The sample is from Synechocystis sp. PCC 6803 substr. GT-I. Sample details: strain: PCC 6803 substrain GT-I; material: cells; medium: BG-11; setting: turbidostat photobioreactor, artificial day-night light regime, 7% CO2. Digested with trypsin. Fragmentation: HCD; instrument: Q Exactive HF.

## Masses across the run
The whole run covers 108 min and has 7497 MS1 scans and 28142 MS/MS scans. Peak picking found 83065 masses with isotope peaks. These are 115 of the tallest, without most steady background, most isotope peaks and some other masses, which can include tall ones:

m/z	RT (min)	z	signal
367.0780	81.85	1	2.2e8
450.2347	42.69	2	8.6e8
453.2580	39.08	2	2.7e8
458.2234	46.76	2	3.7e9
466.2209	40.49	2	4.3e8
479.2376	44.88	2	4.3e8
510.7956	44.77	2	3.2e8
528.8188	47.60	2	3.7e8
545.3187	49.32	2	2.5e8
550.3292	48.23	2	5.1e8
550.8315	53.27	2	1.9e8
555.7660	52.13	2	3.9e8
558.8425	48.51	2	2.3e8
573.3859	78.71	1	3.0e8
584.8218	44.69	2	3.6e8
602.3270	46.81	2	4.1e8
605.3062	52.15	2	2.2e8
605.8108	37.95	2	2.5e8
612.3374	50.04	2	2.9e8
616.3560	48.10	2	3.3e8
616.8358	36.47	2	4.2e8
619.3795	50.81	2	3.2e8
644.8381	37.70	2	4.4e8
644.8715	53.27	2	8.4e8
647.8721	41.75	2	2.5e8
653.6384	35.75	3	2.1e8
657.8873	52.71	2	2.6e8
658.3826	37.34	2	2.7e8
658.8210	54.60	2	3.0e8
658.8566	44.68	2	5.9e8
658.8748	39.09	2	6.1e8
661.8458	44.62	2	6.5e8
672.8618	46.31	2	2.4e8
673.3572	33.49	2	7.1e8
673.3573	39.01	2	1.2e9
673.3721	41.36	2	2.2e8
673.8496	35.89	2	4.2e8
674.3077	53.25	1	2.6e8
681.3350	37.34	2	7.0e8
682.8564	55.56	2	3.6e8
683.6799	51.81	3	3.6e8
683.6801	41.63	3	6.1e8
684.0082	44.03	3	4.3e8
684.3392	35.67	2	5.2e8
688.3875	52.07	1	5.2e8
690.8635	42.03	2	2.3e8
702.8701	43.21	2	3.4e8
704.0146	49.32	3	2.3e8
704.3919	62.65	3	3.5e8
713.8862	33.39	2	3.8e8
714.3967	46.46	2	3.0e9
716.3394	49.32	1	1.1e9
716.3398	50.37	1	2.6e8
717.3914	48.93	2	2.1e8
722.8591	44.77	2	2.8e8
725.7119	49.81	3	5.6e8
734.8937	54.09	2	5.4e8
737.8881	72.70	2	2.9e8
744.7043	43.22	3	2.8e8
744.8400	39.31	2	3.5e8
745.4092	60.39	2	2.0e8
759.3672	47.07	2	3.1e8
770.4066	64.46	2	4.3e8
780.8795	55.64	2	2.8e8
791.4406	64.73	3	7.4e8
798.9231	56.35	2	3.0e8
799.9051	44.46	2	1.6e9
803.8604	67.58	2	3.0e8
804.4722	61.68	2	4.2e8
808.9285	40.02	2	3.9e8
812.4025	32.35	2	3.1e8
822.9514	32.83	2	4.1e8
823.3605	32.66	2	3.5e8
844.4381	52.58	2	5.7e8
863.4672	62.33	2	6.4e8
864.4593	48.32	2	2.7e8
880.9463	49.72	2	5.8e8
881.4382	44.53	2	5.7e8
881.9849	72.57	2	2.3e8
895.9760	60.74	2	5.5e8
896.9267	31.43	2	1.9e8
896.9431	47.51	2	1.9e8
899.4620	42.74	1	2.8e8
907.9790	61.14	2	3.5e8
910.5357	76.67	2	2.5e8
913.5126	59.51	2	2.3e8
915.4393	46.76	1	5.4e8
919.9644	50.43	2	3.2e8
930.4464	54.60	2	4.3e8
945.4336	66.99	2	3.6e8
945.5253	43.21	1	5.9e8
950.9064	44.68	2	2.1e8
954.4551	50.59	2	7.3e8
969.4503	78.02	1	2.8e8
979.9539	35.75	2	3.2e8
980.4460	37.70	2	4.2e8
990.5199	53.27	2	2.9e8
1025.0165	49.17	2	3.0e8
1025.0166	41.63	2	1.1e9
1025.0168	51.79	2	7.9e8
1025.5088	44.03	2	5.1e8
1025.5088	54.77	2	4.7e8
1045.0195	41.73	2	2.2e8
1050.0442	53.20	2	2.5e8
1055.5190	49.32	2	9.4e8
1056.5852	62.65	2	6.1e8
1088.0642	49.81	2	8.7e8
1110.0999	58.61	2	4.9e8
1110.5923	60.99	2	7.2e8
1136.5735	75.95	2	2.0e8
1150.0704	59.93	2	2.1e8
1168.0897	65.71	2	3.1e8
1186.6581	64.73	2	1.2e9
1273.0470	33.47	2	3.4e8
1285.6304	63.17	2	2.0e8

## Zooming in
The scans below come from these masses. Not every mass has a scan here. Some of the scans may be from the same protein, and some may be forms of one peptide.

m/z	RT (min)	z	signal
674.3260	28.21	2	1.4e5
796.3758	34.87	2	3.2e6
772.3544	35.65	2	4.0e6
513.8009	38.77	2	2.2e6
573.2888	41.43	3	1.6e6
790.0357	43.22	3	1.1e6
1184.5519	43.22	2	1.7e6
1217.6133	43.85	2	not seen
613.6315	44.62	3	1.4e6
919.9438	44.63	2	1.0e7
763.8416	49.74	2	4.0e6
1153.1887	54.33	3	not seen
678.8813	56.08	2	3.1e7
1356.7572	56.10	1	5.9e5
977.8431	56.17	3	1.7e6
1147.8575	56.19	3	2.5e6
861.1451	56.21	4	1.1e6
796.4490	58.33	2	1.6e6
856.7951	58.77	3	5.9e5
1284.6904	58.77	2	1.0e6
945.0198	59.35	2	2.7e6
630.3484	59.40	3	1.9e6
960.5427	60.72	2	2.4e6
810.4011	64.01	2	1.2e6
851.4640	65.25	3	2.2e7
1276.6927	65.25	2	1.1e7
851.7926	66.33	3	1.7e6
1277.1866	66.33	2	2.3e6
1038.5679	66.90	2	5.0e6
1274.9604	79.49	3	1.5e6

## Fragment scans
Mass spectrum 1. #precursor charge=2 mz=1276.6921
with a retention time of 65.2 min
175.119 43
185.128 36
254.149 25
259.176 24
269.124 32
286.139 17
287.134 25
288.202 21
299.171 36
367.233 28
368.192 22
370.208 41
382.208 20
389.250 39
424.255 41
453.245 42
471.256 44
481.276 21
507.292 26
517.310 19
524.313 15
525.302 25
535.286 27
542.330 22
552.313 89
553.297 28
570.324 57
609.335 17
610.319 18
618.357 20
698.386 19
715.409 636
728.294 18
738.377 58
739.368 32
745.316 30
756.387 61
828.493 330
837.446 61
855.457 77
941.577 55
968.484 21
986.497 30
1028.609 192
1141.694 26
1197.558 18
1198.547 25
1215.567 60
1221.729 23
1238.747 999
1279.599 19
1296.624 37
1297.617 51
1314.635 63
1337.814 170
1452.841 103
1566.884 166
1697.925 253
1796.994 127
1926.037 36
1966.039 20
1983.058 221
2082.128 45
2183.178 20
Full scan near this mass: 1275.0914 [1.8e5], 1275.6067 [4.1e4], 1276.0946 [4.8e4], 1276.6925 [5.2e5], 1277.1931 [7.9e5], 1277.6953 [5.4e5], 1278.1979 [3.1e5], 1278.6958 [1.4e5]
What it could be: {"ALGQTVGEVMNDVPISILPTQTLR": 0.99}
Protein: IMP dehydrogenase (guaB, Q55552)
What each peak is: 175.119 y1; 185.128 b2; 269.124 internal-GQT-H2O; 286.139 internal-VGE; 287.134 internal-GQT; 288.202 y2; 299.171 internal-LGQ; 370.208 b4; 389.250 y3; 453.245 b5-H2O; 471.256 b5; 517.310 y4; 542.330 a6; 552.313 b6-H2O; 553.297 b6-NH3; 570.324 b6; 609.335 b7-H2O; 610.319 b7-NH3; 618.357 y5; 698.386 y6-NH3; 715.409 y6; 738.377 b8-H2O; 739.368 b8-NH3; 756.387 b8; 828.493 y7; 837.446 b9-H2O; 855.457 b9; 941.577 y8; 968.484 b10-H2O; 986.497 b10; 1028.609 y9; 1141.694 y10; 1197.558 b12-H2O; 1198.547 b12-NH3; 1215.567 b12; 1221.729 y11-NH3; 1238.747 y11; 1296.624 b13-H2O; 1297.617 b13-NH3; 1314.635 b13; 1337.814 y12; 1452.841 y13; 1566.884 y14; 1697.925 y15; 1796.994 y16; 1926.037 y17; 1966.039 y18-NH3; 1983.058 y18; 2082.128 y19; 2183.178 y20

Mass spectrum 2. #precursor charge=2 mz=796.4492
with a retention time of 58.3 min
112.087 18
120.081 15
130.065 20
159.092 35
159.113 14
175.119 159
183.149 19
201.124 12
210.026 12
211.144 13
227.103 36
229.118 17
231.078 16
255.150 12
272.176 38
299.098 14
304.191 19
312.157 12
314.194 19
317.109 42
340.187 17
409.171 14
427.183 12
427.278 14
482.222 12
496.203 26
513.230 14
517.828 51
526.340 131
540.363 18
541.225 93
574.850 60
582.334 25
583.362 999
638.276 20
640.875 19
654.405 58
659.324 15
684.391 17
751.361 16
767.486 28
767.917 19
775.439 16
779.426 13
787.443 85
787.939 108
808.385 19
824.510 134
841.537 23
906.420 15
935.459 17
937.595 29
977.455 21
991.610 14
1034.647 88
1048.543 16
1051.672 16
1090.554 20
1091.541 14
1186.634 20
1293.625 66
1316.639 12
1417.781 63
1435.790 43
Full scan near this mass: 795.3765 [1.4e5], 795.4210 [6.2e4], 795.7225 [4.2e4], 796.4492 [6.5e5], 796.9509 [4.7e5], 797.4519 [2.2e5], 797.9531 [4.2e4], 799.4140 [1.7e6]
What it could be: {"(-17.03)-QISDNPLGLNLLRR": 0.99}
Protein: Slr0209 protein (slr0209, Q55782)
What each peak is: 112.087 imm. R-NH3; 175.119 y1; 183.149 internal-PL-CO; 201.124 internal-IS; 211.144 internal-PL; 299.098 internal-SDN-H2O; 312.157 b3; 314.194 y2-NH3; 317.109 internal-SDN; 409.171 b4-H2O; 427.183 b4; 427.278 y3-NH3; 513.230 a5; 517.828 y9-NH3^2; 526.340 y9^2; 540.363 y4-NH3; 541.225 b5; 574.850 y10-NH3^2; 583.362 y10^2; 638.276 b6; 640.875 y11^2; 654.405 y5-NH3; 684.391 y12^2; 751.361 b7; 767.486 y6-NH3; 787.443 precursor-H2O^2; 787.939 precursor-NH3^2; 808.385 b8; 824.510 y7-NH3; 841.537 y7; 937.595 y8-NH3; 1034.647 y9-NH3; 1051.672 y9; 1417.781 b13

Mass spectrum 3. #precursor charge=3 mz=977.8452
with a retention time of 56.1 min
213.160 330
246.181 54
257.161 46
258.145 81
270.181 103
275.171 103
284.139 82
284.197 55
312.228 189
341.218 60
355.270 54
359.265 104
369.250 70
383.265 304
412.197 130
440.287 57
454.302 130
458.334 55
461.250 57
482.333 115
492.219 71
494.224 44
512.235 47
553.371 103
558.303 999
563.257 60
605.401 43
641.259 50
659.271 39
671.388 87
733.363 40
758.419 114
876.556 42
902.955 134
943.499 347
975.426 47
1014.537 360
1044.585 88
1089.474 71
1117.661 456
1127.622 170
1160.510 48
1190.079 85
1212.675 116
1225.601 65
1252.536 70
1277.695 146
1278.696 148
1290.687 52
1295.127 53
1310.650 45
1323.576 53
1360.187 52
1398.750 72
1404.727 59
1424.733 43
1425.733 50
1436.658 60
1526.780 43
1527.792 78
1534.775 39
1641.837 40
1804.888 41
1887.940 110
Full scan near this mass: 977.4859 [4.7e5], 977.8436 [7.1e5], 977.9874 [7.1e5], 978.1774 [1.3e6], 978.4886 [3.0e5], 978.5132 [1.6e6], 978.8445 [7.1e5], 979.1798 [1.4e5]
What it could be: {"IVVAVAPEHQPAWENYLAGQSLPWQK": 0.99}
Protein: Phosphoribosylformylglycinamidine synthase subunit PurL (purL, P72644)
What each peak is: 213.160 b2; 257.161 y2-H2O; 258.145 y2-NH3; 270.181 internal-VVA; 275.171 y2; 284.139 internal-PW; 312.228 b3; 341.218 internal-VAVA; 355.270 a4; 369.250 internal-VVAV; 383.265 b4; 412.197 internal-PWQ; 461.250 y3; 482.333 b5; 492.219 internal-PEHQ; 553.371 b6; 558.303 y4; 671.388 y5; 758.419 y6; 902.955 b16^2; 943.499 y8; 1014.537 y9; 1044.585 b10; 1127.622 y10; 1190.079 y20^2; 1212.675 b12; 1225.601 y21^2; 1290.687 y11; 1310.650 y23^2; 1360.187 y24^2; 1398.750 b13; 1404.727 y12; 1527.792 b14; 1641.837 b15; 1804.888 b16; 1887.940 y16

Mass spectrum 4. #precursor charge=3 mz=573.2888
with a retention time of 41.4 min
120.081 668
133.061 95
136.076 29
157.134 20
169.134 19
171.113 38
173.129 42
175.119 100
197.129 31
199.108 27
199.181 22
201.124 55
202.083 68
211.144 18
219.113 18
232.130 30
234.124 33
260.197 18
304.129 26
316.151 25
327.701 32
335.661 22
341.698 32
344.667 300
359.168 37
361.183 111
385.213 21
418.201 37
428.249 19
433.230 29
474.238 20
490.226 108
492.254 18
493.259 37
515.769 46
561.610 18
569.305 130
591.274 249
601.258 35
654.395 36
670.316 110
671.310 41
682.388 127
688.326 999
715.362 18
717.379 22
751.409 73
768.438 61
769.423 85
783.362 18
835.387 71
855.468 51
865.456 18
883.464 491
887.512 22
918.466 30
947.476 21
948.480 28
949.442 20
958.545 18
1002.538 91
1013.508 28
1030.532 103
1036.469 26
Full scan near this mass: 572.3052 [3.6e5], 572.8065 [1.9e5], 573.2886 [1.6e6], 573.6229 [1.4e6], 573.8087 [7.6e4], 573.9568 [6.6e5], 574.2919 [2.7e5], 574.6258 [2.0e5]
What it could be: {"N(+0.98)SRPLLSNFPTEGER": 0.90}
Protein: Phosphoribosylformylglycinamidine synthase subunit PurL (purL, P72644)
What each peak is: 120.081 imm. F; 171.113 internal-PT-CO; 173.129 internal-LS-CO; 175.119 y1; 199.108 internal-PT; 201.124 internal-LS; 202.083 internal-SN; 211.144 internal-PL; 335.661 y6-H2O^2; 341.698 b6^2; 344.667 y6^2; 359.168 b3; 361.183 y3; 385.213 b7^2; 418.201 y7^2; 428.249 internal-LLSN; 433.230 b8-H2O^2; 490.226 y4; 515.769 b9^2; 569.305 b5; 591.274 y5; 654.395 a6; 670.316 y6-H2O; 682.388 b6; 688.326 y6; 751.409 b7-H2O; 769.423 b7; 835.387 y7; 855.468 a8; 865.456 b8-H2O; 883.464 b8; 949.442 y8; 1002.538 a9; 1013.508 b9-NH3; 1030.532 b9; 1036.469 y9

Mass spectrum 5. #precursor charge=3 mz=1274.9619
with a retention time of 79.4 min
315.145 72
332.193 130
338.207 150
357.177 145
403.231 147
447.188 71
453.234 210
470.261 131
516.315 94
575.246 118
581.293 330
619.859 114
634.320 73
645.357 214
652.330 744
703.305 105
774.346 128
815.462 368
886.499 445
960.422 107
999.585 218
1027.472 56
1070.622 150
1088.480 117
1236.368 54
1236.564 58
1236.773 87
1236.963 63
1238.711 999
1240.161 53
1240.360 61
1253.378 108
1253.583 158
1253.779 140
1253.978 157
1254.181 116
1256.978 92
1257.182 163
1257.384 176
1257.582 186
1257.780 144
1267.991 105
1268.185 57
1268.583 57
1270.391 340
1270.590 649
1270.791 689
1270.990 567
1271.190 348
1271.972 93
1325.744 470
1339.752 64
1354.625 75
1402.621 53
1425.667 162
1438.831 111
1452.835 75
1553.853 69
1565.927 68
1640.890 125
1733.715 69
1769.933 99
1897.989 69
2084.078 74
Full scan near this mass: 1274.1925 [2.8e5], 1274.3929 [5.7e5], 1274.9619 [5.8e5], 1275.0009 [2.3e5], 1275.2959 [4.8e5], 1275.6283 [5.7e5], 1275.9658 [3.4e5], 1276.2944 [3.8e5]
What it could be: {"(-17.03)-QLLDQAPDYAQQAWQWQESDLSPAAIAGIEIAGQK": 0.99}
Protein: Phosphoribosylformylglycinamidine synthase subunit PurL (purL, P72644)
What each peak is: 315.145 internal-WQ; 332.193 y3; 338.207 b3; 357.177 internal-LDQ; 403.231 y4; 447.188 internal-APDY; 453.234 b4; 470.261 internal-LLDQ; 516.315 y5; 575.246 internal-PDYAQ; 581.293 b5; 619.859 y13^2; 634.320 b6-H2O; 645.357 y6; 652.330 b6; 703.305 internal-PDYAQQ; 815.462 y8; 886.499 y9; 999.585 y10; 1027.472 b9; 1070.622 y11; 1238.711 y13; 1325.744 y14; 1354.625 b12; 1425.667 b13; 1438.831 y15; 1553.853 y16; 1640.890 y17; 1769.933 y18; 1897.989 y19; 2084.078 y20

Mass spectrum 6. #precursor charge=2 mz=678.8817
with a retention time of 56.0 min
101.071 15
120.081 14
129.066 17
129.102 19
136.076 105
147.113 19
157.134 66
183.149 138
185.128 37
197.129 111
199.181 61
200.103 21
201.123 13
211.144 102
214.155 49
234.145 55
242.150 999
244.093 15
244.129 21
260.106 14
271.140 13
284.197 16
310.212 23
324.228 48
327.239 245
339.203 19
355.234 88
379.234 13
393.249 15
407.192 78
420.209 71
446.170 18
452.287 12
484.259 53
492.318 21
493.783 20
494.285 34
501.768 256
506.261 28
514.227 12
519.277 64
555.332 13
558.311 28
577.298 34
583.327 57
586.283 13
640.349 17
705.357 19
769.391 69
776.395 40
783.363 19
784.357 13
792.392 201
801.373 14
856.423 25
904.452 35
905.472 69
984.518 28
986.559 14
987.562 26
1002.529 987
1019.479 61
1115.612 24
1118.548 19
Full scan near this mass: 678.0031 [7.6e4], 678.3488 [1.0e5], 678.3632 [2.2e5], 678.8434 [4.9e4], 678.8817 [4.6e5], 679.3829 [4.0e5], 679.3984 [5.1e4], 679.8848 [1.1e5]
What it could be: {"AGLIPILC(+57.02)VGESK": 0.99}
Protein: Triosephosphate isomerase (tpiA, Q59994)
What each peak is: 101.071 a2; 129.066 b2; 129.102 y1-H2O; 147.113 y1; 183.149 internal-IP-CO; 211.144 internal-IP; 214.155 a3; 234.145 y2; 242.150 b3; 260.106 internal-C(+57.02)V; 284.197 internal-GLI; 324.228 internal-LIP; 327.239 a4; 355.234 b4; 420.209 y4; 446.170 internal-C(+57.02)VGE; 452.287 b5; 484.259 internal-PILC(+57.02); 501.768 y9^2; 519.277 y5; 558.311 y10^2; 583.327 internal-PILC(+57.02)V; 640.349 internal-PILC(+57.02)VG; 792.392 y7; 905.472 y8; 984.518 y9-H2O; 1002.529 y9; 1115.612 y10

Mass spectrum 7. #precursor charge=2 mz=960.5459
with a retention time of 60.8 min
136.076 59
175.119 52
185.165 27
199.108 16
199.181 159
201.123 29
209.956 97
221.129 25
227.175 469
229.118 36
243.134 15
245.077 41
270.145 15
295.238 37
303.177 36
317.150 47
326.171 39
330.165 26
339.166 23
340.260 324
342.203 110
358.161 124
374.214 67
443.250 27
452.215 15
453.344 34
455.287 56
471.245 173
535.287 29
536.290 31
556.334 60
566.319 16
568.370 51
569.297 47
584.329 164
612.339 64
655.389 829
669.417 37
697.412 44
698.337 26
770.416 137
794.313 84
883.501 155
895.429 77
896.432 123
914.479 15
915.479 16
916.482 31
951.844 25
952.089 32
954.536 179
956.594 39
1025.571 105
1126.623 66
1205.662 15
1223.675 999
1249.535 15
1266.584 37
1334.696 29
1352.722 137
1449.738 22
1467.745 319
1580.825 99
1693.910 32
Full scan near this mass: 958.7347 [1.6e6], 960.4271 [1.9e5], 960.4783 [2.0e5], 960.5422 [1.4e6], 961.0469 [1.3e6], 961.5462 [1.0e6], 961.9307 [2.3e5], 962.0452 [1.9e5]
What it could be: {"ILLLDEPTAALDPALAQR": 0.99}
Protein: ABC transporter (sll1870, P74140)
What each peak is: 175.119 y1; 199.108 internal-PT; 199.181 a2; 201.123 internal-LD-CO; 227.175 b2; 229.118 internal-LD; 245.077 internal-DE; 270.145 internal-PTA; 303.177 y2; 326.171 internal-LDP; 340.260 b3; 342.203 internal-LLD; 358.161 internal-LDE; 374.214 y3; 453.344 b4; 455.287 internal-LLLD; 471.245 internal-LLDE; 568.370 b5; 569.297 internal-PTAALD; 612.339 y12^2; 655.389 y6; 669.417 a6; 697.412 b6; 770.416 y7; 883.501 y8; 954.536 y9; 1025.571 y10; 1126.623 y11; 1205.662 y12-H2O; 1223.675 y12; 1334.696 y13-H2O; 1352.722 y13; 1449.738 y14-H2O; 1467.745 y14; 1580.825 y15; 1693.910 y16

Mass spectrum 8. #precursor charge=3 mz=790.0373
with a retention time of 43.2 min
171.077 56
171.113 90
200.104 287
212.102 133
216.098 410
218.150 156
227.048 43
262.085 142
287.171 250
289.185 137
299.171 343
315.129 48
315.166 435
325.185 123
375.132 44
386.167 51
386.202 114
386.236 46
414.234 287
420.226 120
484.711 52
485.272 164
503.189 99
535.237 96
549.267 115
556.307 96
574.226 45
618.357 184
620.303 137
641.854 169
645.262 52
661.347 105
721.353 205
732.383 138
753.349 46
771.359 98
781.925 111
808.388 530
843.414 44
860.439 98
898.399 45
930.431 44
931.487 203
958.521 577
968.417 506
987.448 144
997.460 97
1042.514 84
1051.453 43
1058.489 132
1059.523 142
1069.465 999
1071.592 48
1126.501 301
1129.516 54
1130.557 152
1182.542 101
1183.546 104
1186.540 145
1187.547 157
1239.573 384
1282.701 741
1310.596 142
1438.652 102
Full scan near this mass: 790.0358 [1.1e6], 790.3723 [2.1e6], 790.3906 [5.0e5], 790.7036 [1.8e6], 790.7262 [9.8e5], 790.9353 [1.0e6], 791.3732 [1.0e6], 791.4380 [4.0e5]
What it could be: {"SGAVVAAQDMGAAGITC(+57.02)STAEMAAK": 0.99}
Protein: Phosphoribosylformylglycinamidine synthase subunit PurL (purL, P72644)
What each peak is: 171.113 internal-AV; 200.104 internal-AQ; 216.098 b3; 218.150 y2; 262.085 internal-TC(+57.02); 287.171 a4; 289.185 y3; 315.129 internal-AQD; 315.166 b4; 375.132 internal-QDM; 386.167 internal-AAQD; 386.236 a5; 414.234 b5; 420.226 y4; 484.711 y9^2; 485.272 b6; 535.237 y10^2; 549.267 y5; 556.307 b7; 620.303 y6; 721.353 y7; 808.388 y8; 898.399 y18-NH3^2; 930.431 b10; 968.417 y9; 987.448 b11; 1051.453 y10-H2O; 1058.489 b12; 1069.465 y10; 1129.516 b13; 1182.542 y11; 1183.546 y11+i; 1186.540 b14; 1187.547 b14+i; 1239.573 y12; 1310.596 y13; 1438.652 y15

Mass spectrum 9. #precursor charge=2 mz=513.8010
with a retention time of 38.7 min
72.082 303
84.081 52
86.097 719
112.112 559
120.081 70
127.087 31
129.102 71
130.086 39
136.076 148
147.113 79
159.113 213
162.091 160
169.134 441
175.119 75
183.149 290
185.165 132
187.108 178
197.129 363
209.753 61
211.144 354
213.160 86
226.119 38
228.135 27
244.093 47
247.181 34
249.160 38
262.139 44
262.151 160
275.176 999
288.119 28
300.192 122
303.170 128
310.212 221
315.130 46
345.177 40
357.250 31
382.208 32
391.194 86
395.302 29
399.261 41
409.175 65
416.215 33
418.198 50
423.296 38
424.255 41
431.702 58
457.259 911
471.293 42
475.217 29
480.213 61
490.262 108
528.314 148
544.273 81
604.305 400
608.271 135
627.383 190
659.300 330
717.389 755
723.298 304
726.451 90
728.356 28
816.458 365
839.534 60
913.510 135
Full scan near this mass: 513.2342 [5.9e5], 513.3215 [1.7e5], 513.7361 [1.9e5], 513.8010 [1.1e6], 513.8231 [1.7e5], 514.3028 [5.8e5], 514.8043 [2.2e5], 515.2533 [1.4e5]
What it could be: {"LPVLNVESR": 0.99}
Protein: IMP dehydrogenase (guaB, Q55552)
What each peak is: 72.082 imm. V; 86.097 imm. L/I; 169.134 internal-PV-CO; 175.119 y1; 183.149 a2; 185.165 internal-VL-CO; 197.129 internal-PV; 211.144 b2; 213.160 internal-VL; 228.135 internal-LN; 262.151 y2; 310.212 b3; 391.194 y3; 395.302 a4; 423.296 b4; 424.255 internal-PVLN; 457.259 y8^2; 490.262 y4; 604.305 y5; 717.389 y6; 816.458 y7; 913.510 y8
Probable co-eluting peptide: SVIVVGPNLK (2+), giving 147.113 y1; 187.108 b2; 300.192 b3; 399.261 b4; 471.293 y4; 528.314 y5; 627.383 y6; 726.451 y7; 839.534 y8

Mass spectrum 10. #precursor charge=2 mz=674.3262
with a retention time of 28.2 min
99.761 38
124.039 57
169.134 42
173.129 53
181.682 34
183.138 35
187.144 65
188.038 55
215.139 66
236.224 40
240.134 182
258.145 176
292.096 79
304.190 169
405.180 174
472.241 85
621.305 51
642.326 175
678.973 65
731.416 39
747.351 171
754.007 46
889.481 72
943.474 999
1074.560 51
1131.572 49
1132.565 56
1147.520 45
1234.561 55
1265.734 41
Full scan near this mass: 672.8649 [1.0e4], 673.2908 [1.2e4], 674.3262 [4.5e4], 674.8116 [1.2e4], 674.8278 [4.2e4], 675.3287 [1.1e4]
What it could be: {"ISGM(+15.99)PVLDDQEK": 0.90}
Protein: IMP dehydrogenase (guaB, Q55552)
What each peak is: 173.129 a2; 240.134 b3-H2O; 258.145 b3; 292.096 internal-SGM(+15.99); 405.180 b4; 472.241 y8^2; 642.326 precursor-CH4SO^2; 747.351 y6; 943.474 y8; 1147.520 y10; 1234.561 y11

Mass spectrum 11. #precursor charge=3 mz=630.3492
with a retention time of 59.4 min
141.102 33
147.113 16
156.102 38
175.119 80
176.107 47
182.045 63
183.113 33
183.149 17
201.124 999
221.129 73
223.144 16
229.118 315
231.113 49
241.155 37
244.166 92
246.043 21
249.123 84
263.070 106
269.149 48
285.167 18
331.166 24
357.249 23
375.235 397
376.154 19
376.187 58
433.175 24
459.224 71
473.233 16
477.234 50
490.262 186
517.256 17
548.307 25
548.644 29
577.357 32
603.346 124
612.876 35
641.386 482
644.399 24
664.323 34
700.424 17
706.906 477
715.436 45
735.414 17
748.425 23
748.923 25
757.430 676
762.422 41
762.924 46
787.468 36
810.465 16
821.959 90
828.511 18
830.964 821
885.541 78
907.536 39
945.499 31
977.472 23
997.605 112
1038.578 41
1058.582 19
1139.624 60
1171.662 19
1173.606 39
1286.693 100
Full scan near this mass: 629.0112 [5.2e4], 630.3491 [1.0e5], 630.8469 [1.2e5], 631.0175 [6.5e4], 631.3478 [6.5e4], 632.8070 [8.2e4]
What it could be: {"DIFTMGARPIAILN(+0.98)SLR": 0.99}
Protein: Phosphoribosylformylglycinamidine synthase subunit PurL (purL, P72644)
What each peak is: 175.119 y1; 201.124 a2; 221.129 internal-FT-CO; 229.118 b2; 231.113 internal-FT-H2O; 249.123 internal-FT; 285.167 internal-GAR; 375.235 y3; 376.187 b3; 459.224 b4-H2O; 473.233 y4-NH3; 477.234 b4; 490.262 y4; 577.357 y10^2; 603.346 y5; 612.876 y11^2; 641.386 y12^2; 706.906 y13^2; 748.425 y14-H2O^2; 748.923 y14-NH3^2; 757.430 y14^2; 787.468 y7; 821.959 y15-H2O^2; 830.964 y15^2; 997.605 y9; 1173.606 b11; 1286.693 b12

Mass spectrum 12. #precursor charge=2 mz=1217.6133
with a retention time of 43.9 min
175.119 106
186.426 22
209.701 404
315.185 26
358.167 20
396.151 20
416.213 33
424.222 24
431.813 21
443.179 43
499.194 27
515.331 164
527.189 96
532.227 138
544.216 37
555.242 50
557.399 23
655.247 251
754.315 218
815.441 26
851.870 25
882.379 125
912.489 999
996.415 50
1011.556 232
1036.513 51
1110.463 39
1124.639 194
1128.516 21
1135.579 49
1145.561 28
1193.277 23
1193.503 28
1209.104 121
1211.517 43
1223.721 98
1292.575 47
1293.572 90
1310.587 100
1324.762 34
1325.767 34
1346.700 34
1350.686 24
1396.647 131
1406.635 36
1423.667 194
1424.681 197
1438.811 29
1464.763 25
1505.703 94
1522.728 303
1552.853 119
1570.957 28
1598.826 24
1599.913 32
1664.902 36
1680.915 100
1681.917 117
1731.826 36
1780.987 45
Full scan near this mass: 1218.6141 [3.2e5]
What it could be: {"(-17.03)-QYDHQVQNNTVIVPGGADAAVVR": 0.99}
Protein: Phosphoribosylformylglycinamidine synthase subunit PurL (purL, P72644)
What each peak is: 175.119 y1; 499.194 a4; 515.331 y5; 527.189 b4; 544.216 internal-YDHQ; 655.247 b5; 754.315 b6; 815.441 y9; 882.379 b7; 912.489 y10; 996.415 b8; 1011.556 y11; 1110.463 b9; 1124.639 y12; 1193.503 b10-H2O; 1209.104 precursor-NH3^2; 1211.517 b10; 1223.721 y13; 1292.575 b11-H2O; 1293.572 b11-NH3; 1310.587 b11; 1324.762 y14; 1325.767 y14+i; 1406.635 b12-NH3; 1423.667 b12; 1424.681 b12+i; 1438.811 y15; 1505.703 b13-NH3; 1522.728 b13; 1552.853 y16; 1680.915 y17; 1681.917 y17+i

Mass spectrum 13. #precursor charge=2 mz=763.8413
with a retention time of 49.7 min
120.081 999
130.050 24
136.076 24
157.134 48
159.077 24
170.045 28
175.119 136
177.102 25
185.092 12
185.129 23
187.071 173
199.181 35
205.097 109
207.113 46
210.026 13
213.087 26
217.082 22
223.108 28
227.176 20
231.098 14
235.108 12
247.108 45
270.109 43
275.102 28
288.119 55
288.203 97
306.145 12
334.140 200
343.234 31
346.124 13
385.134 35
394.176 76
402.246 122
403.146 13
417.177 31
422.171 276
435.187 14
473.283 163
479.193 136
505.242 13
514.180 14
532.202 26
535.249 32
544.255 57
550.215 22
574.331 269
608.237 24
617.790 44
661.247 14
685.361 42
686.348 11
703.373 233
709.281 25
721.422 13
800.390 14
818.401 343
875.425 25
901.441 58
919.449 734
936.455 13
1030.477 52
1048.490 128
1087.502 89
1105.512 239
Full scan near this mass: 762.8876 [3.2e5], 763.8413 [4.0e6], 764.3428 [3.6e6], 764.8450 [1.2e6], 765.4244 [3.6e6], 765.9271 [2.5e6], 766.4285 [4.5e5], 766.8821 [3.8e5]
What it could be: {"(-17.03)-QYFGETDETANLR": 0.99}
Protein: Triosephosphate isomerase (tpiA, Q59994)
What each peak is: 120.081 imm. F; 136.076 imm. Y; 159.077 internal-GE-CO; 175.119 y1; 177.102 internal-FG-CO; 187.071 internal-GE; 205.097 internal-FG; 213.087 internal-ET-H2O; 217.082 internal-TD; 231.098 internal-ET; 247.108 a2; 270.109 internal-GET-H2O; 275.102 b2; 288.119 internal-GET; 288.203 y2; 334.140 internal-FGE; 346.124 internal-ETD; 394.176 a3; 402.246 y3; 403.146 internal-GETD; 422.171 b3; 435.187 internal-FGET; 473.283 y4; 479.193 b4; 544.255 y10-H2O^2; 574.331 y5; 608.237 b5; 617.790 y11-H2O^2; 685.361 y6-H2O; 686.348 y6-NH3; 703.373 y6; 709.281 b6; 800.390 y7-H2O; 818.401 y7; 901.441 y8-H2O; 919.449 y8; 1030.477 y9-H2O; 1048.490 y9; 1087.502 y10-H2O; 1105.512 y10

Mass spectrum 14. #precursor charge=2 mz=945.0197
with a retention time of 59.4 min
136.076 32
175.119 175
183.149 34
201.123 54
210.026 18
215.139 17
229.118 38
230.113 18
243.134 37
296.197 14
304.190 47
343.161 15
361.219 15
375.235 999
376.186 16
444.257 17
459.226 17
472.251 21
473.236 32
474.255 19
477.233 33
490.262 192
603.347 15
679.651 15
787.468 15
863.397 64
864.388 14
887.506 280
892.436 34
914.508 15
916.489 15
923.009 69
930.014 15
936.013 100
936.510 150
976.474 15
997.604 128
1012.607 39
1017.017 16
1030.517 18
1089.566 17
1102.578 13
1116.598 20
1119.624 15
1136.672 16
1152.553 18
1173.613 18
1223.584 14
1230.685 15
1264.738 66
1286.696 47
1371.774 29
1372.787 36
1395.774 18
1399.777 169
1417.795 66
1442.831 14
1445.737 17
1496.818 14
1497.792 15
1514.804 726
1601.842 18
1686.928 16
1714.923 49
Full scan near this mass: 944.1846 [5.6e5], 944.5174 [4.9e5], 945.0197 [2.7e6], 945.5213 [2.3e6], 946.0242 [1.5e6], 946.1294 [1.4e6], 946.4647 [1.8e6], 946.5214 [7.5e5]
The same neutral mass as scan 11, at another charge and at about the same time. Recurring here: scan 11's b11, b12, y1, y3, y4, y5, y7 and y9.
What it could be: {"DIFTMGARPIAILN(+0.98)SLR": 0.99}
Protein: Phosphoribosylformylglycinamidine synthase subunit PurL (purL, P72644)
What each peak is: 175.119 y1; 201.123 a2; 229.118 b2; 375.235 y3; 376.186 b3; 459.226 b4-H2O; 472.251 y4-H2O; 473.236 y4-NH3; 477.233 b4; 490.262 y4; 603.347 y5; 787.468 y7; 887.506 y16^2; 892.436 b8; 936.013 precursor-H2O^2; 936.510 precursor-NH3^2; 997.604 y9; 1102.578 b10; 1136.672 y10-NH3; 1173.613 b11; 1264.738 y12-NH3; 1286.696 b12; 1371.774 a13; 1372.787 a13+i; 1395.774 y13-NH3; 1399.777 b13; 1514.804 b14; 1601.842 b15; 1686.928 a16; 1714.923 b16

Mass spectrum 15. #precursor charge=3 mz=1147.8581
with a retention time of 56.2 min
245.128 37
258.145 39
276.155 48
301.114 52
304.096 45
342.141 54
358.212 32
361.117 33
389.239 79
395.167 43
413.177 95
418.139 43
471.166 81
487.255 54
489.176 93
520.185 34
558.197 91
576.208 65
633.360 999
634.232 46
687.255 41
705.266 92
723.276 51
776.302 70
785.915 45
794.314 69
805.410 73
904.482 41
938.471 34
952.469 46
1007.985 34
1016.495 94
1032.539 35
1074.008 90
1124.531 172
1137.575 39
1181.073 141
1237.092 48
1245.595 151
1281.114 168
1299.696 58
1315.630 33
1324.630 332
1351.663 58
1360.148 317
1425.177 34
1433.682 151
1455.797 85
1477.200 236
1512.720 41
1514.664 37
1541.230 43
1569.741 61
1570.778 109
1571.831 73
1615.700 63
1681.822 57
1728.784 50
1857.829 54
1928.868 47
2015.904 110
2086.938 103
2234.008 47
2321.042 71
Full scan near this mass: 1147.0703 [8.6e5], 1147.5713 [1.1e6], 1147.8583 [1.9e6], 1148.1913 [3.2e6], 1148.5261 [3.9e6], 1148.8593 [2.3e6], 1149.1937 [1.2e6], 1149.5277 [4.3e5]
What it could be: {"DGMGGASFASAELTDQSMDDRPAVQVGDPFLEK": 0.99}
Protein: Phosphoribosylformylglycinamidine synthase subunit PurL (purL, P72644)
What each peak is: 245.128 internal-PF; 258.145 y2-H2O; 276.155 y2; 304.096 b3; 358.212 internal-PFL; 361.117 b4; 389.239 y3; 418.139 b5; 471.166 b6-H2O; 487.255 internal-PFLE; 489.176 b6; 558.197 b7-H2O; 576.208 b7; 633.360 y5; 705.266 b8-H2O; 723.276 b8; 776.302 b9-H2O; 785.915 y14^2; 794.314 b9; 805.410 y7; 904.482 y8; 952.469 y17^2; 1007.985 y18-NH3^2; 1016.495 y18^2; 1032.539 y9; 1074.008 y19^2; 1124.531 y20^2; 1181.073 y21^2; 1237.092 y22-NH3^2; 1245.595 y22^2; 1281.114 y23^2; 1299.696 y12; 1315.630 y24-H2O^2; 1324.630 y24^2; 1360.148 y25^2; 1425.177 y26-NH3^2; 1433.682 y26^2; 1455.797 y13; 1477.200 y27^2; 1512.720 y28^2; 1541.230 y29^2; 1569.741 y30^2

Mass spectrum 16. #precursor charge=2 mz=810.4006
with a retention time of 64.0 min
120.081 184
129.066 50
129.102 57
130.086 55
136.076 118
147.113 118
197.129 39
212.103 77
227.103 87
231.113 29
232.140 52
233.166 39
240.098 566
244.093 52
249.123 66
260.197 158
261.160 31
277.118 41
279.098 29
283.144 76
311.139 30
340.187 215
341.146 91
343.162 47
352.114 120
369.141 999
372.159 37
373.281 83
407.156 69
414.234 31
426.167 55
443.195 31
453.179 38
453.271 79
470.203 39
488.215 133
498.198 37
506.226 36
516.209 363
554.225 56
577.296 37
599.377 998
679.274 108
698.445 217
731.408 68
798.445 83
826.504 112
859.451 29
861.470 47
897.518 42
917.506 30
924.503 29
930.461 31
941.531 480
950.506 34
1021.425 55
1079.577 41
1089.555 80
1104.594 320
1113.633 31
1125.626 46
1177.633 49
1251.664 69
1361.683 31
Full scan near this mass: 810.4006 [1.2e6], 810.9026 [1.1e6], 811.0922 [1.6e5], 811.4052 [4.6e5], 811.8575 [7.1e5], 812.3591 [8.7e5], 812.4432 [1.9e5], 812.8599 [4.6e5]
What it could be: {"(-17.03)-QQEFYDQVPEILK": 0.99}
Protein: Slr0209 protein (slr0209, Q55782)
What each peak is: 120.081 imm. F; 129.102 y1-H2O; 130.086 y1-NH3; 136.076 imm. Y; 147.113 y1; 197.129 internal-VP; 212.103 a2; 227.103 internal-PE; 240.098 b2; 244.093 internal-DQ; 249.123 internal-EF-CO; 260.197 y2; 277.118 internal-EF; 279.098 internal-YD; 283.144 internal-FY-CO; 311.139 internal-FY; 340.187 internal-PEI; 341.146 a3; 343.162 internal-DQV; 352.114 b3-NH3; 369.141 b3; 373.281 y3; 407.156 internal-YDQ; 426.167 internal-FYD; 453.271 internal-PEIL; 488.215 a4; 498.198 b4-H2O; 506.226 internal-YDQV; 516.209 b4; 554.225 internal-FYDQ; 599.377 y5; 679.274 b5; 698.445 y6; 826.504 y7; 924.503 y8-NH3; 941.531 y8; 1021.425 b8; 1104.594 y9; 1251.664 y10

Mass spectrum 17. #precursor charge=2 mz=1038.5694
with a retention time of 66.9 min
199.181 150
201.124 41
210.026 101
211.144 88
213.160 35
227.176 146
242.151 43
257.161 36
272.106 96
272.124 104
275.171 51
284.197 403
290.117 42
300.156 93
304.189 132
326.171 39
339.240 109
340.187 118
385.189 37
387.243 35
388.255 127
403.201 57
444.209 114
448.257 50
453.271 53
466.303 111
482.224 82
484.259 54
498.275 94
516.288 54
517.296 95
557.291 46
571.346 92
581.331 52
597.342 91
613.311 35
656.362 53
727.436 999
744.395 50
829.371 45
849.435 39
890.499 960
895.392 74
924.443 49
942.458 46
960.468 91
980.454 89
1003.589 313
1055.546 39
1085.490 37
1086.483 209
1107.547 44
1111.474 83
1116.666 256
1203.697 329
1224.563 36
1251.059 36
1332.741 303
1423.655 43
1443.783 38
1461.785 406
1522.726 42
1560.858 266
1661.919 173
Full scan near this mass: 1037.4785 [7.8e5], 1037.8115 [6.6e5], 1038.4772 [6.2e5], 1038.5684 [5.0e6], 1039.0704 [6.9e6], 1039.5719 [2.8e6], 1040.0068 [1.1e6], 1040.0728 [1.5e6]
What it could be: {"LLGMTVEESLIYPLELQK": 0.99}
Protein: ABC transporter (sll1870, P74140)
What each peak is: 199.181 a2; 201.124 internal-TV; 211.144 internal-PL; 227.176 b2; 242.151 internal-LQ; 257.161 y2-H2O; 272.106 internal-GMT-H2O; 275.171 y2; 284.197 b3; 290.117 internal-GMT; 340.187 internal-PLE; 388.255 y3; 403.201 internal-LGMT; 453.271 internal-PLEL; 498.275 b5-H2O; 516.288 b5; 517.296 y4; 581.331 internal-PLELQ; 597.342 b6-H2O; 727.436 y6; 744.395 b7; 890.499 y7; 942.458 b9-H2O; 960.468 b9; 1003.589 y8; 1055.546 b10-H2O; 1116.666 y9; 1203.697 y10; 1332.741 y11; 1443.783 y12-H2O; 1461.785 y12; 1560.858 y13

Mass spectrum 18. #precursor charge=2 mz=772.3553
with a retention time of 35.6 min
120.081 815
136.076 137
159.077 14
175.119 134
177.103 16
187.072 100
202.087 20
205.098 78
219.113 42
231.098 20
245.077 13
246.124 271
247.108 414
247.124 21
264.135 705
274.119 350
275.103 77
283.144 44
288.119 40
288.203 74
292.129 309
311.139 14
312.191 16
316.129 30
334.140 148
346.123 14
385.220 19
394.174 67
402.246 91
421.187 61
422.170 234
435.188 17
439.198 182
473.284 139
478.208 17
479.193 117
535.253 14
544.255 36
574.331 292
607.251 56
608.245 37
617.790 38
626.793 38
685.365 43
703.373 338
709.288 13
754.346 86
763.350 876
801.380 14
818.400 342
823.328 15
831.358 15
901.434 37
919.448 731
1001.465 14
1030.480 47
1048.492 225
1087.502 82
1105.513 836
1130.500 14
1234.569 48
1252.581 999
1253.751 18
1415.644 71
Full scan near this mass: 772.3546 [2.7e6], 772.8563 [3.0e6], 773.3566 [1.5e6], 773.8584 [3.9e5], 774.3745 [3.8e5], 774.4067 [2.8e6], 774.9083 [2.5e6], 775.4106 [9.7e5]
Against scan 13, the neutral mass is about 17.03 Da heavier. Shared peaks include scan 13's y3, y4, y5, y6, y7, y8, y9 and y10. Moved by the same mass: that scan's b2 to 292.129, b3 to 439.198.
What it could be: {"QYFGETDETANLR": 0.99}
Protein: Triosephosphate isomerase (tpiA, Q59994)
What each peak is: 120.081 imm. F; 136.076 imm. Y; 159.077 internal-GE-CO; 175.119 y1; 177.103 internal-FG-CO; 187.072 internal-GE; 205.098 internal-FG; 231.098 internal-ET; 245.077 internal-DE; 264.135 a2; 274.119 b2-H2O; 275.103 b2-NH3; 283.144 internal-YF-CO; 288.119 internal-GET; 288.203 y2; 292.129 b2; 311.139 internal-YF; 316.129 internal-FGE-H2O; 334.140 internal-FGE; 346.123 internal-ETD; 385.220 y3-NH3; 402.246 y3; 421.187 b3-H2O; 422.170 b3-NH3; 435.188 internal-FGET; 439.198 b3; 473.284 y4; 478.208 b4-H2O; 479.193 b4-NH3; 544.255 y10-H2O^2; 574.331 y5; 607.251 b5-H2O; 617.790 y11-H2O^2; 626.793 y11^2; 685.365 y6-H2O; 703.373 y6; 709.288 b6-NH3; 763.350 precursor-H2O^2; 801.380 y7-NH3; 818.400 y7; 823.328 b7-H2O; 901.434 y8-H2O; 919.448 y8; 1030.480 y9-H2O; 1048.492 y9; 1087.502 y10-H2O; 1105.513 y10; 1234.569 y11-H2O; 1252.581 y11; 1415.644 y12

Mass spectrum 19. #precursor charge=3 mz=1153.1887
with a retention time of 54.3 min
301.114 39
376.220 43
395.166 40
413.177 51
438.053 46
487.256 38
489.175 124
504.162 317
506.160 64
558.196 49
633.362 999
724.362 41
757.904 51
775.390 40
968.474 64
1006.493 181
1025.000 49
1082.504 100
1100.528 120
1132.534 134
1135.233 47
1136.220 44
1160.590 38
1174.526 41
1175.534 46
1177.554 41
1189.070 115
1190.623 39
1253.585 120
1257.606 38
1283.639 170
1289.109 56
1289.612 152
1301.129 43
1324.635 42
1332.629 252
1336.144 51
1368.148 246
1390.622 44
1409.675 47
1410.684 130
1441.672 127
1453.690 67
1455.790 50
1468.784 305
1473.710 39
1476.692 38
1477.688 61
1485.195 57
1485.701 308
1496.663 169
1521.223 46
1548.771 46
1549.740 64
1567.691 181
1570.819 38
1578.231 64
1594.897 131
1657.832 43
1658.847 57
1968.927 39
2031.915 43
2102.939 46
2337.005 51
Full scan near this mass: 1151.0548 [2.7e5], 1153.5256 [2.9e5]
Relative to scan 15, the neutral mass is about 15.99 Da heavier. The peaks in common include scan 15's b6, y5 and y13. Moved by the same mass, divided by the ion's charge: scan 15's y20^2 to 1132.534, y21^2 to 1189.070, y22^2 to 1253.585, y23^2 to 1289.109, y24^2 to 1332.629.
What it could be: {"DGMGGASFASAELTDQSM(+15.99)DDRPAVQVGDPFLEK": 0.90}
Protein: Phosphoribosylformylglycinamidine synthase subunit PurL (purL, P72644)
What each peak is: 487.256 internal-PFLE; 489.175 b6; 558.196 b7-H2O; 633.362 y5; 1100.528 y20-CH4SO^2; 1132.534 y20^2; 1189.070 y21^2; 1253.585 y22^2; 1289.109 y23^2; 1289.612 y23^2+i; 1332.629 y24^2; 1336.144 y25-CH4SO^2; 1368.148 y25^2; 1409.675 y26-CH4SO^2; 1441.672 y26^2; 1455.790 y13; 1476.692 y27-NH3^2; 1485.195 y27^2; 1570.819 y14

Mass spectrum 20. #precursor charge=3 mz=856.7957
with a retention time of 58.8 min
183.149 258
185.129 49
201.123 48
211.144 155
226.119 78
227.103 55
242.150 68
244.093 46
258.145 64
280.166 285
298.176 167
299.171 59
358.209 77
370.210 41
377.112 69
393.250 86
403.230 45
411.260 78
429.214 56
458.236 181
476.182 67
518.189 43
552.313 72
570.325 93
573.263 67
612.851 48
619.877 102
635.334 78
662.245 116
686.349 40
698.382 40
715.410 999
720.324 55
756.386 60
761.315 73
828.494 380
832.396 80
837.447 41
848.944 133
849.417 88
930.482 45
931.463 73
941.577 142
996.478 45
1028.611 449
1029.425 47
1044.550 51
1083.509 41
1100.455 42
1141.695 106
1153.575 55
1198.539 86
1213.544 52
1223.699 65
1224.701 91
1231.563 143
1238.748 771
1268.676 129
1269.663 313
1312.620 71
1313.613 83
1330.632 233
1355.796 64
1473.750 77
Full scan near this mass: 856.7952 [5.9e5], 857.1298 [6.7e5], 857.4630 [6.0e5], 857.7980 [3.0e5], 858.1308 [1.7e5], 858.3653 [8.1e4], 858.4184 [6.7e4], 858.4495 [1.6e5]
Against scan 1, the neutral mass is about 16.00 Da heavier. Recurring here: scan 1's b6, b8, y6, y7, y8, y9, y10 and y11. Moved by the same mass: that scan's b12 to 1231.563, b13 to 1330.632.
What it could be: {"ALGQTVGEVM(+15.99)NDVPISILPTQTLR": 0.99}
Protein: IMP dehydrogenase (guaB, Q55552)
What each peak is: 183.149 internal-PI-CO; 185.129 b2; 201.123 internal-TV; 211.144 internal-PI; 242.150 b3; 258.145 internal-TVG; 280.166 internal-PIS-H2O; 298.176 internal-PIS; 299.171 internal-LGQ; 358.209 y6^2; 370.210 b4; 377.112 internal-M(+15.99)ND; 411.260 internal-PISI; 476.182 internal-VM(+15.99)ND; 552.313 b6-H2O; 570.325 b6; 619.877 y11^2; 698.382 y6-NH3; 715.410 y6; 756.386 b8; 828.494 y7; 837.447 b9-H2O; 848.944 y15-NH3^2; 941.577 y8; 1028.611 y9; 1141.695 y10; 1213.544 b12-H2O; 1231.563 b12; 1238.748 y11; 1312.620 b13-H2O; 1313.613 b13-NH3; 1330.632 b13

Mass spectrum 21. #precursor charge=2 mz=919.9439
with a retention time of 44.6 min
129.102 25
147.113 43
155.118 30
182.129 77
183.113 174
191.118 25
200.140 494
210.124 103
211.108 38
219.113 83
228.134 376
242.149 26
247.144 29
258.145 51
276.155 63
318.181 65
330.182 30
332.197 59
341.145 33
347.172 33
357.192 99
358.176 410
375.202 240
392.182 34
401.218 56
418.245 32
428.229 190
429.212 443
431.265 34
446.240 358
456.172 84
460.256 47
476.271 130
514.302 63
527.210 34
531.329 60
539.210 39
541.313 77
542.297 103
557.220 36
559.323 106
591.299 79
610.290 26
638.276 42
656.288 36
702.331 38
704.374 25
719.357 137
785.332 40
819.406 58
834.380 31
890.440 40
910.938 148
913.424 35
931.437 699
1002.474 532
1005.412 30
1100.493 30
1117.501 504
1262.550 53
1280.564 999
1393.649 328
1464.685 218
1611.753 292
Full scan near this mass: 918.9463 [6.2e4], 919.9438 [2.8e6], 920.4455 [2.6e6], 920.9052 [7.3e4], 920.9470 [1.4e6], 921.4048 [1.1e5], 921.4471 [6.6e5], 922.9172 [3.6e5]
What it could be: {"QVFAIYDAPDQDTVEK": 0.99}
Protein: Ssl2595 protein (ssl2595, P73587)
What each peak is: 129.102 y1-H2O; 147.113 y1; 191.118 internal-FA-CO; 200.140 a2; 210.124 b2-H2O; 211.108 b2-NH3; 219.113 internal-FA; 228.134 b2; 247.144 internal-VF; 258.145 y2-H2O; 276.155 y2; 318.181 internal-VFA; 332.197 internal-FAI; 341.145 internal-PDQ; 357.192 b3-H2O; 358.176 b3-NH3; 375.202 b3; 392.182 internal-IYD; 418.245 a4; 428.229 b4-H2O; 429.212 b4-NH3; 431.265 internal-VFAI; 446.240 b4; 456.172 internal-PDQD; 476.271 y4; 531.329 a5; 541.313 b5-H2O; 542.297 b5-NH3; 557.220 internal-PDQDT; 559.323 b5; 591.299 y5; 656.288 internal-PDQDTV; 702.331 y6-NH3; 704.374 b6-H2O; 719.357 y6; 819.406 b7-H2O; 834.380 y7; 890.440 b8-H2O; 910.938 precursor-H2O^2; 913.424 y8-H2O; 931.437 y8; 1002.474 y9; 1117.501 y10; 1262.550 y11-H2O; 1280.564 y11; 1393.649 y12; 1611.753 y14

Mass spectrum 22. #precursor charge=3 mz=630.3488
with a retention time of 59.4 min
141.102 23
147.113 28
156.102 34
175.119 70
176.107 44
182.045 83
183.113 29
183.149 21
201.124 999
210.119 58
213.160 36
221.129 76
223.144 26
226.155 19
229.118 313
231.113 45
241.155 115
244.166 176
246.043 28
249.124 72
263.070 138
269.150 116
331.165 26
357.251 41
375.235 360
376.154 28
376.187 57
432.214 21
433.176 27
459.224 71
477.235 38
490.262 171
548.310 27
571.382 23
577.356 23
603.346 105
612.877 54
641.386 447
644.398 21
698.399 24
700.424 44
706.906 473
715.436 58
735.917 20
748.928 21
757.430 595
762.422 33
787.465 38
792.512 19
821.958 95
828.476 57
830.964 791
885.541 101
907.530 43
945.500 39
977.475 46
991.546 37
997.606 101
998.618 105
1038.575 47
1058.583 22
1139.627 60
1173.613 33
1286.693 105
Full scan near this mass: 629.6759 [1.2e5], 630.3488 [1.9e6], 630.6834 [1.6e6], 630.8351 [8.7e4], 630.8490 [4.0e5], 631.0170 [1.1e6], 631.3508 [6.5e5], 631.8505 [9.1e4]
The same neutral mass as scan 14, in a different charge state and at about the same time. The peaks in common include scan 14's b11, b12, y1, y3, y4, y5, y7 and y9.
What it could be: {"DIFTMGARPIAILN(+0.98)SLR": 0.99}
Protein: Phosphoribosylformylglycinamidine synthase subunit PurL (purL, P72644)
What each peak is: 175.119 y1; 201.124 a2; 221.129 internal-FT-CO; 229.118 b2; 231.113 internal-FT-H2O; 249.124 internal-FT; 375.235 y3; 376.187 b3; 459.224 b4-H2O; 477.235 b4; 490.262 y4; 577.356 y10^2; 603.346 y5; 612.877 y11^2; 641.386 y12^2; 698.399 y13-NH3^2; 706.906 y13^2; 757.430 y14^2; 787.465 y7; 821.958 y15-H2O^2; 830.964 y15^2; 997.606 y9; 998.618 y9+i; 1173.613 b11; 1286.693 b12

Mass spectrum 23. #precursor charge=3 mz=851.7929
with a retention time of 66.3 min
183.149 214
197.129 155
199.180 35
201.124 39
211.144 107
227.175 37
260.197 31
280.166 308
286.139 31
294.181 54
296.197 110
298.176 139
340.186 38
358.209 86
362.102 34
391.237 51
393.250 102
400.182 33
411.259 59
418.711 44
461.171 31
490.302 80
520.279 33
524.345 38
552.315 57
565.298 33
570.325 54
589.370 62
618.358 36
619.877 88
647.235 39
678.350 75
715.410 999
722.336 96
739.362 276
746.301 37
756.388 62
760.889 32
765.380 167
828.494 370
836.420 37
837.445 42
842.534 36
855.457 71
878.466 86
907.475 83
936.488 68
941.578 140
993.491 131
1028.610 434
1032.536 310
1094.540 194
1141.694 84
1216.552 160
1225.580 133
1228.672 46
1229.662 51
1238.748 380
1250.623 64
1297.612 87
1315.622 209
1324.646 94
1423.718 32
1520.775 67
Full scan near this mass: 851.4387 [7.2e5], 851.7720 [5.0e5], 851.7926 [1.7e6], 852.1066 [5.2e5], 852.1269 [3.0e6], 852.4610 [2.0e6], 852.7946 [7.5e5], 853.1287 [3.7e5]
Relative to scan 1, the neutral mass is about 0.99 Da heavier. Shared peaks include that scan's b9, y5, y6, y7, y8, y9, y10 and y11. Moved by the same mass: scan 1's b12 to 1216.552, b13 to 1315.622.
What it could be: {"ALGQTVGEVMN(+0.98)DVPISILPTQTLR": 0.85, "something unlisted": 0.15}
Protein: IMP dehydrogenase (guaB, Q55552)
What each peak is: 183.149 internal-PI-CO; 197.129 internal-VP; 199.180 internal-IL-CO; 201.124 internal-TV; 211.144 internal-PI; 227.175 internal-IL; 280.166 internal-PIS-H2O; 286.139 internal-VGE; 298.176 internal-PIS; 358.209 y6^2; 362.102 internal-MN(+0.98)D; 411.259 internal-PISI; 461.171 internal-VMN(+0.98)D; 524.345 internal-PISIL; 552.315 b6-H2O; 570.325 b6; 618.358 y5; 619.877 y11^2; 715.410 y6; 739.362 b8-NH3; 756.388 b8; 828.494 y7; 837.445 b9-H2O; 855.457 b9; 941.578 y8; 1028.610 y9; 1141.694 y10; 1216.552 b12; 1238.748 y11; 1297.612 b13-H2O; 1315.622 b13

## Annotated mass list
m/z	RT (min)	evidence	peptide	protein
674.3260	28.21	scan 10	ISGM(+15.99)PVLDDQEK	guaB
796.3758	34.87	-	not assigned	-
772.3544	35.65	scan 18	QYFGETDETANLR	tpiA
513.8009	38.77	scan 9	LPVLNVESR	guaB
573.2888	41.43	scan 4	N(+0.98)SRPLLSNFPTEGER	purL
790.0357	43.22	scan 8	SGAVVAAQDMGAAGITC(+57.02)STAEMAAK	purL
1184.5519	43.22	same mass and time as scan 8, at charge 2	SGAVVAAQDMGAAGITC(+57.02)STAEMAAK	purL
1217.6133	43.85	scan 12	(-17.03)-QYDHQVQNNTVIVPGGADAAVVR	purL
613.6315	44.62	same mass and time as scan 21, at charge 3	QVFAIYDAPDQDTVEK	Ssl2595 protein (P73587)
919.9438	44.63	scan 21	QVFAIYDAPDQDTVEK	Ssl2595 protein (P73587)
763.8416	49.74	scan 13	(-17.03)-QYFGETDETANLR	tpiA
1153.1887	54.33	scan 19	DGMGGASFASAELTDQSM(+15.99)DDRPAVQVGDPFLEK	purL
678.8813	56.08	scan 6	AGLIPILC(+57.02)VGESK	tpiA
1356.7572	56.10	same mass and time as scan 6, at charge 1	AGLIPILC(+57.02)VGESK	tpiA
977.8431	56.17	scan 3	IVVAVAPEHQPAWENYLAGQSLPWQK	purL
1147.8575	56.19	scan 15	DGMGGASFASAELTDQSMDDRPAVQVGDPFLEK	purL
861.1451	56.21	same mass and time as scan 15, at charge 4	DGMGGASFASAELTDQSMDDRPAVQVGDPFLEK	purL
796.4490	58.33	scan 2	(-17.03)-QISDNPLGLNLLRR	Slr0209 protein (Q55782)
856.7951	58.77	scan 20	ALGQTVGEVM(+15.99)NDVPISILPTQTLR	guaB
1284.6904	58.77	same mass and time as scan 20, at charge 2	ALGQTVGEVM(+15.99)NDVPISILPTQTLR	guaB
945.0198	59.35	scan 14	DIFTMGARPIAILN(+0.98)SLR	purL
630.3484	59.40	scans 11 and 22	DIFTMGARPIAILN(+0.98)SLR	purL
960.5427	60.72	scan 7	ILLLDEPTAALDPALAQR	ABC transporter (P74140)
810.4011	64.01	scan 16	(-17.03)-QQEFYDQVPEILK	Slr0209 protein (Q55782)
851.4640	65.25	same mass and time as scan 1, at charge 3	ALGQTVGEVMNDVPISILPTQTLR	guaB
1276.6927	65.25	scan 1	ALGQTVGEVMNDVPISILPTQTLR	guaB
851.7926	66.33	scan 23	ALGQTVGEVMN(+0.98)DVPISILPTQTLR	guaB
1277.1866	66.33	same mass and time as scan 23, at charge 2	ALGQTVGEVMN(+0.98)DVPISILPTQTLR	guaB
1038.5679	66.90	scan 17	LLGMTVEESLIYPLELQK	ABC transporter (P74140)
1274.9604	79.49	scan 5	(-17.03)-QLLDQAPDYAQQAWQWQESDLSPAAIAGIEIAGQK	purL

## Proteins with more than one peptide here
- Scans 1, 9, 10, 20 and 23: 3 peptides of IMP dehydrogenase (guaB, Q55552). These scans cover residues 34-45, 90-113 and 127-135 of its 155 residues.
- Scans 2 and 16: 2 peptides of Slr0209 protein (slr0209, Q55782). These scans cover residues 129-141 and 182-195 of its 348 residues.
- Scans 3, 4, 5, 8, 11, 12, 14, 15, 19 and 22: 7 peptides of Phosphoribosylformylglycinamidine synthase subunit PurL (purL, P72644). These scans cover residues 51-65, 114-130, 213-245, 257-281, 376-410, 435-457 and 700-725 of its 768 residues.
- Scans 6, 13 and 18: 2 peptides of Triosephosphate isomerase (tpiA, Q59994). These scans cover residues 101-113 and 120-132 of its 242 residues.
- Scans 7 and 17: 2 peptides of ABC transporter (sll1870, P74140). These scans cover residues 91-108 and 159-176 of its 226 residues.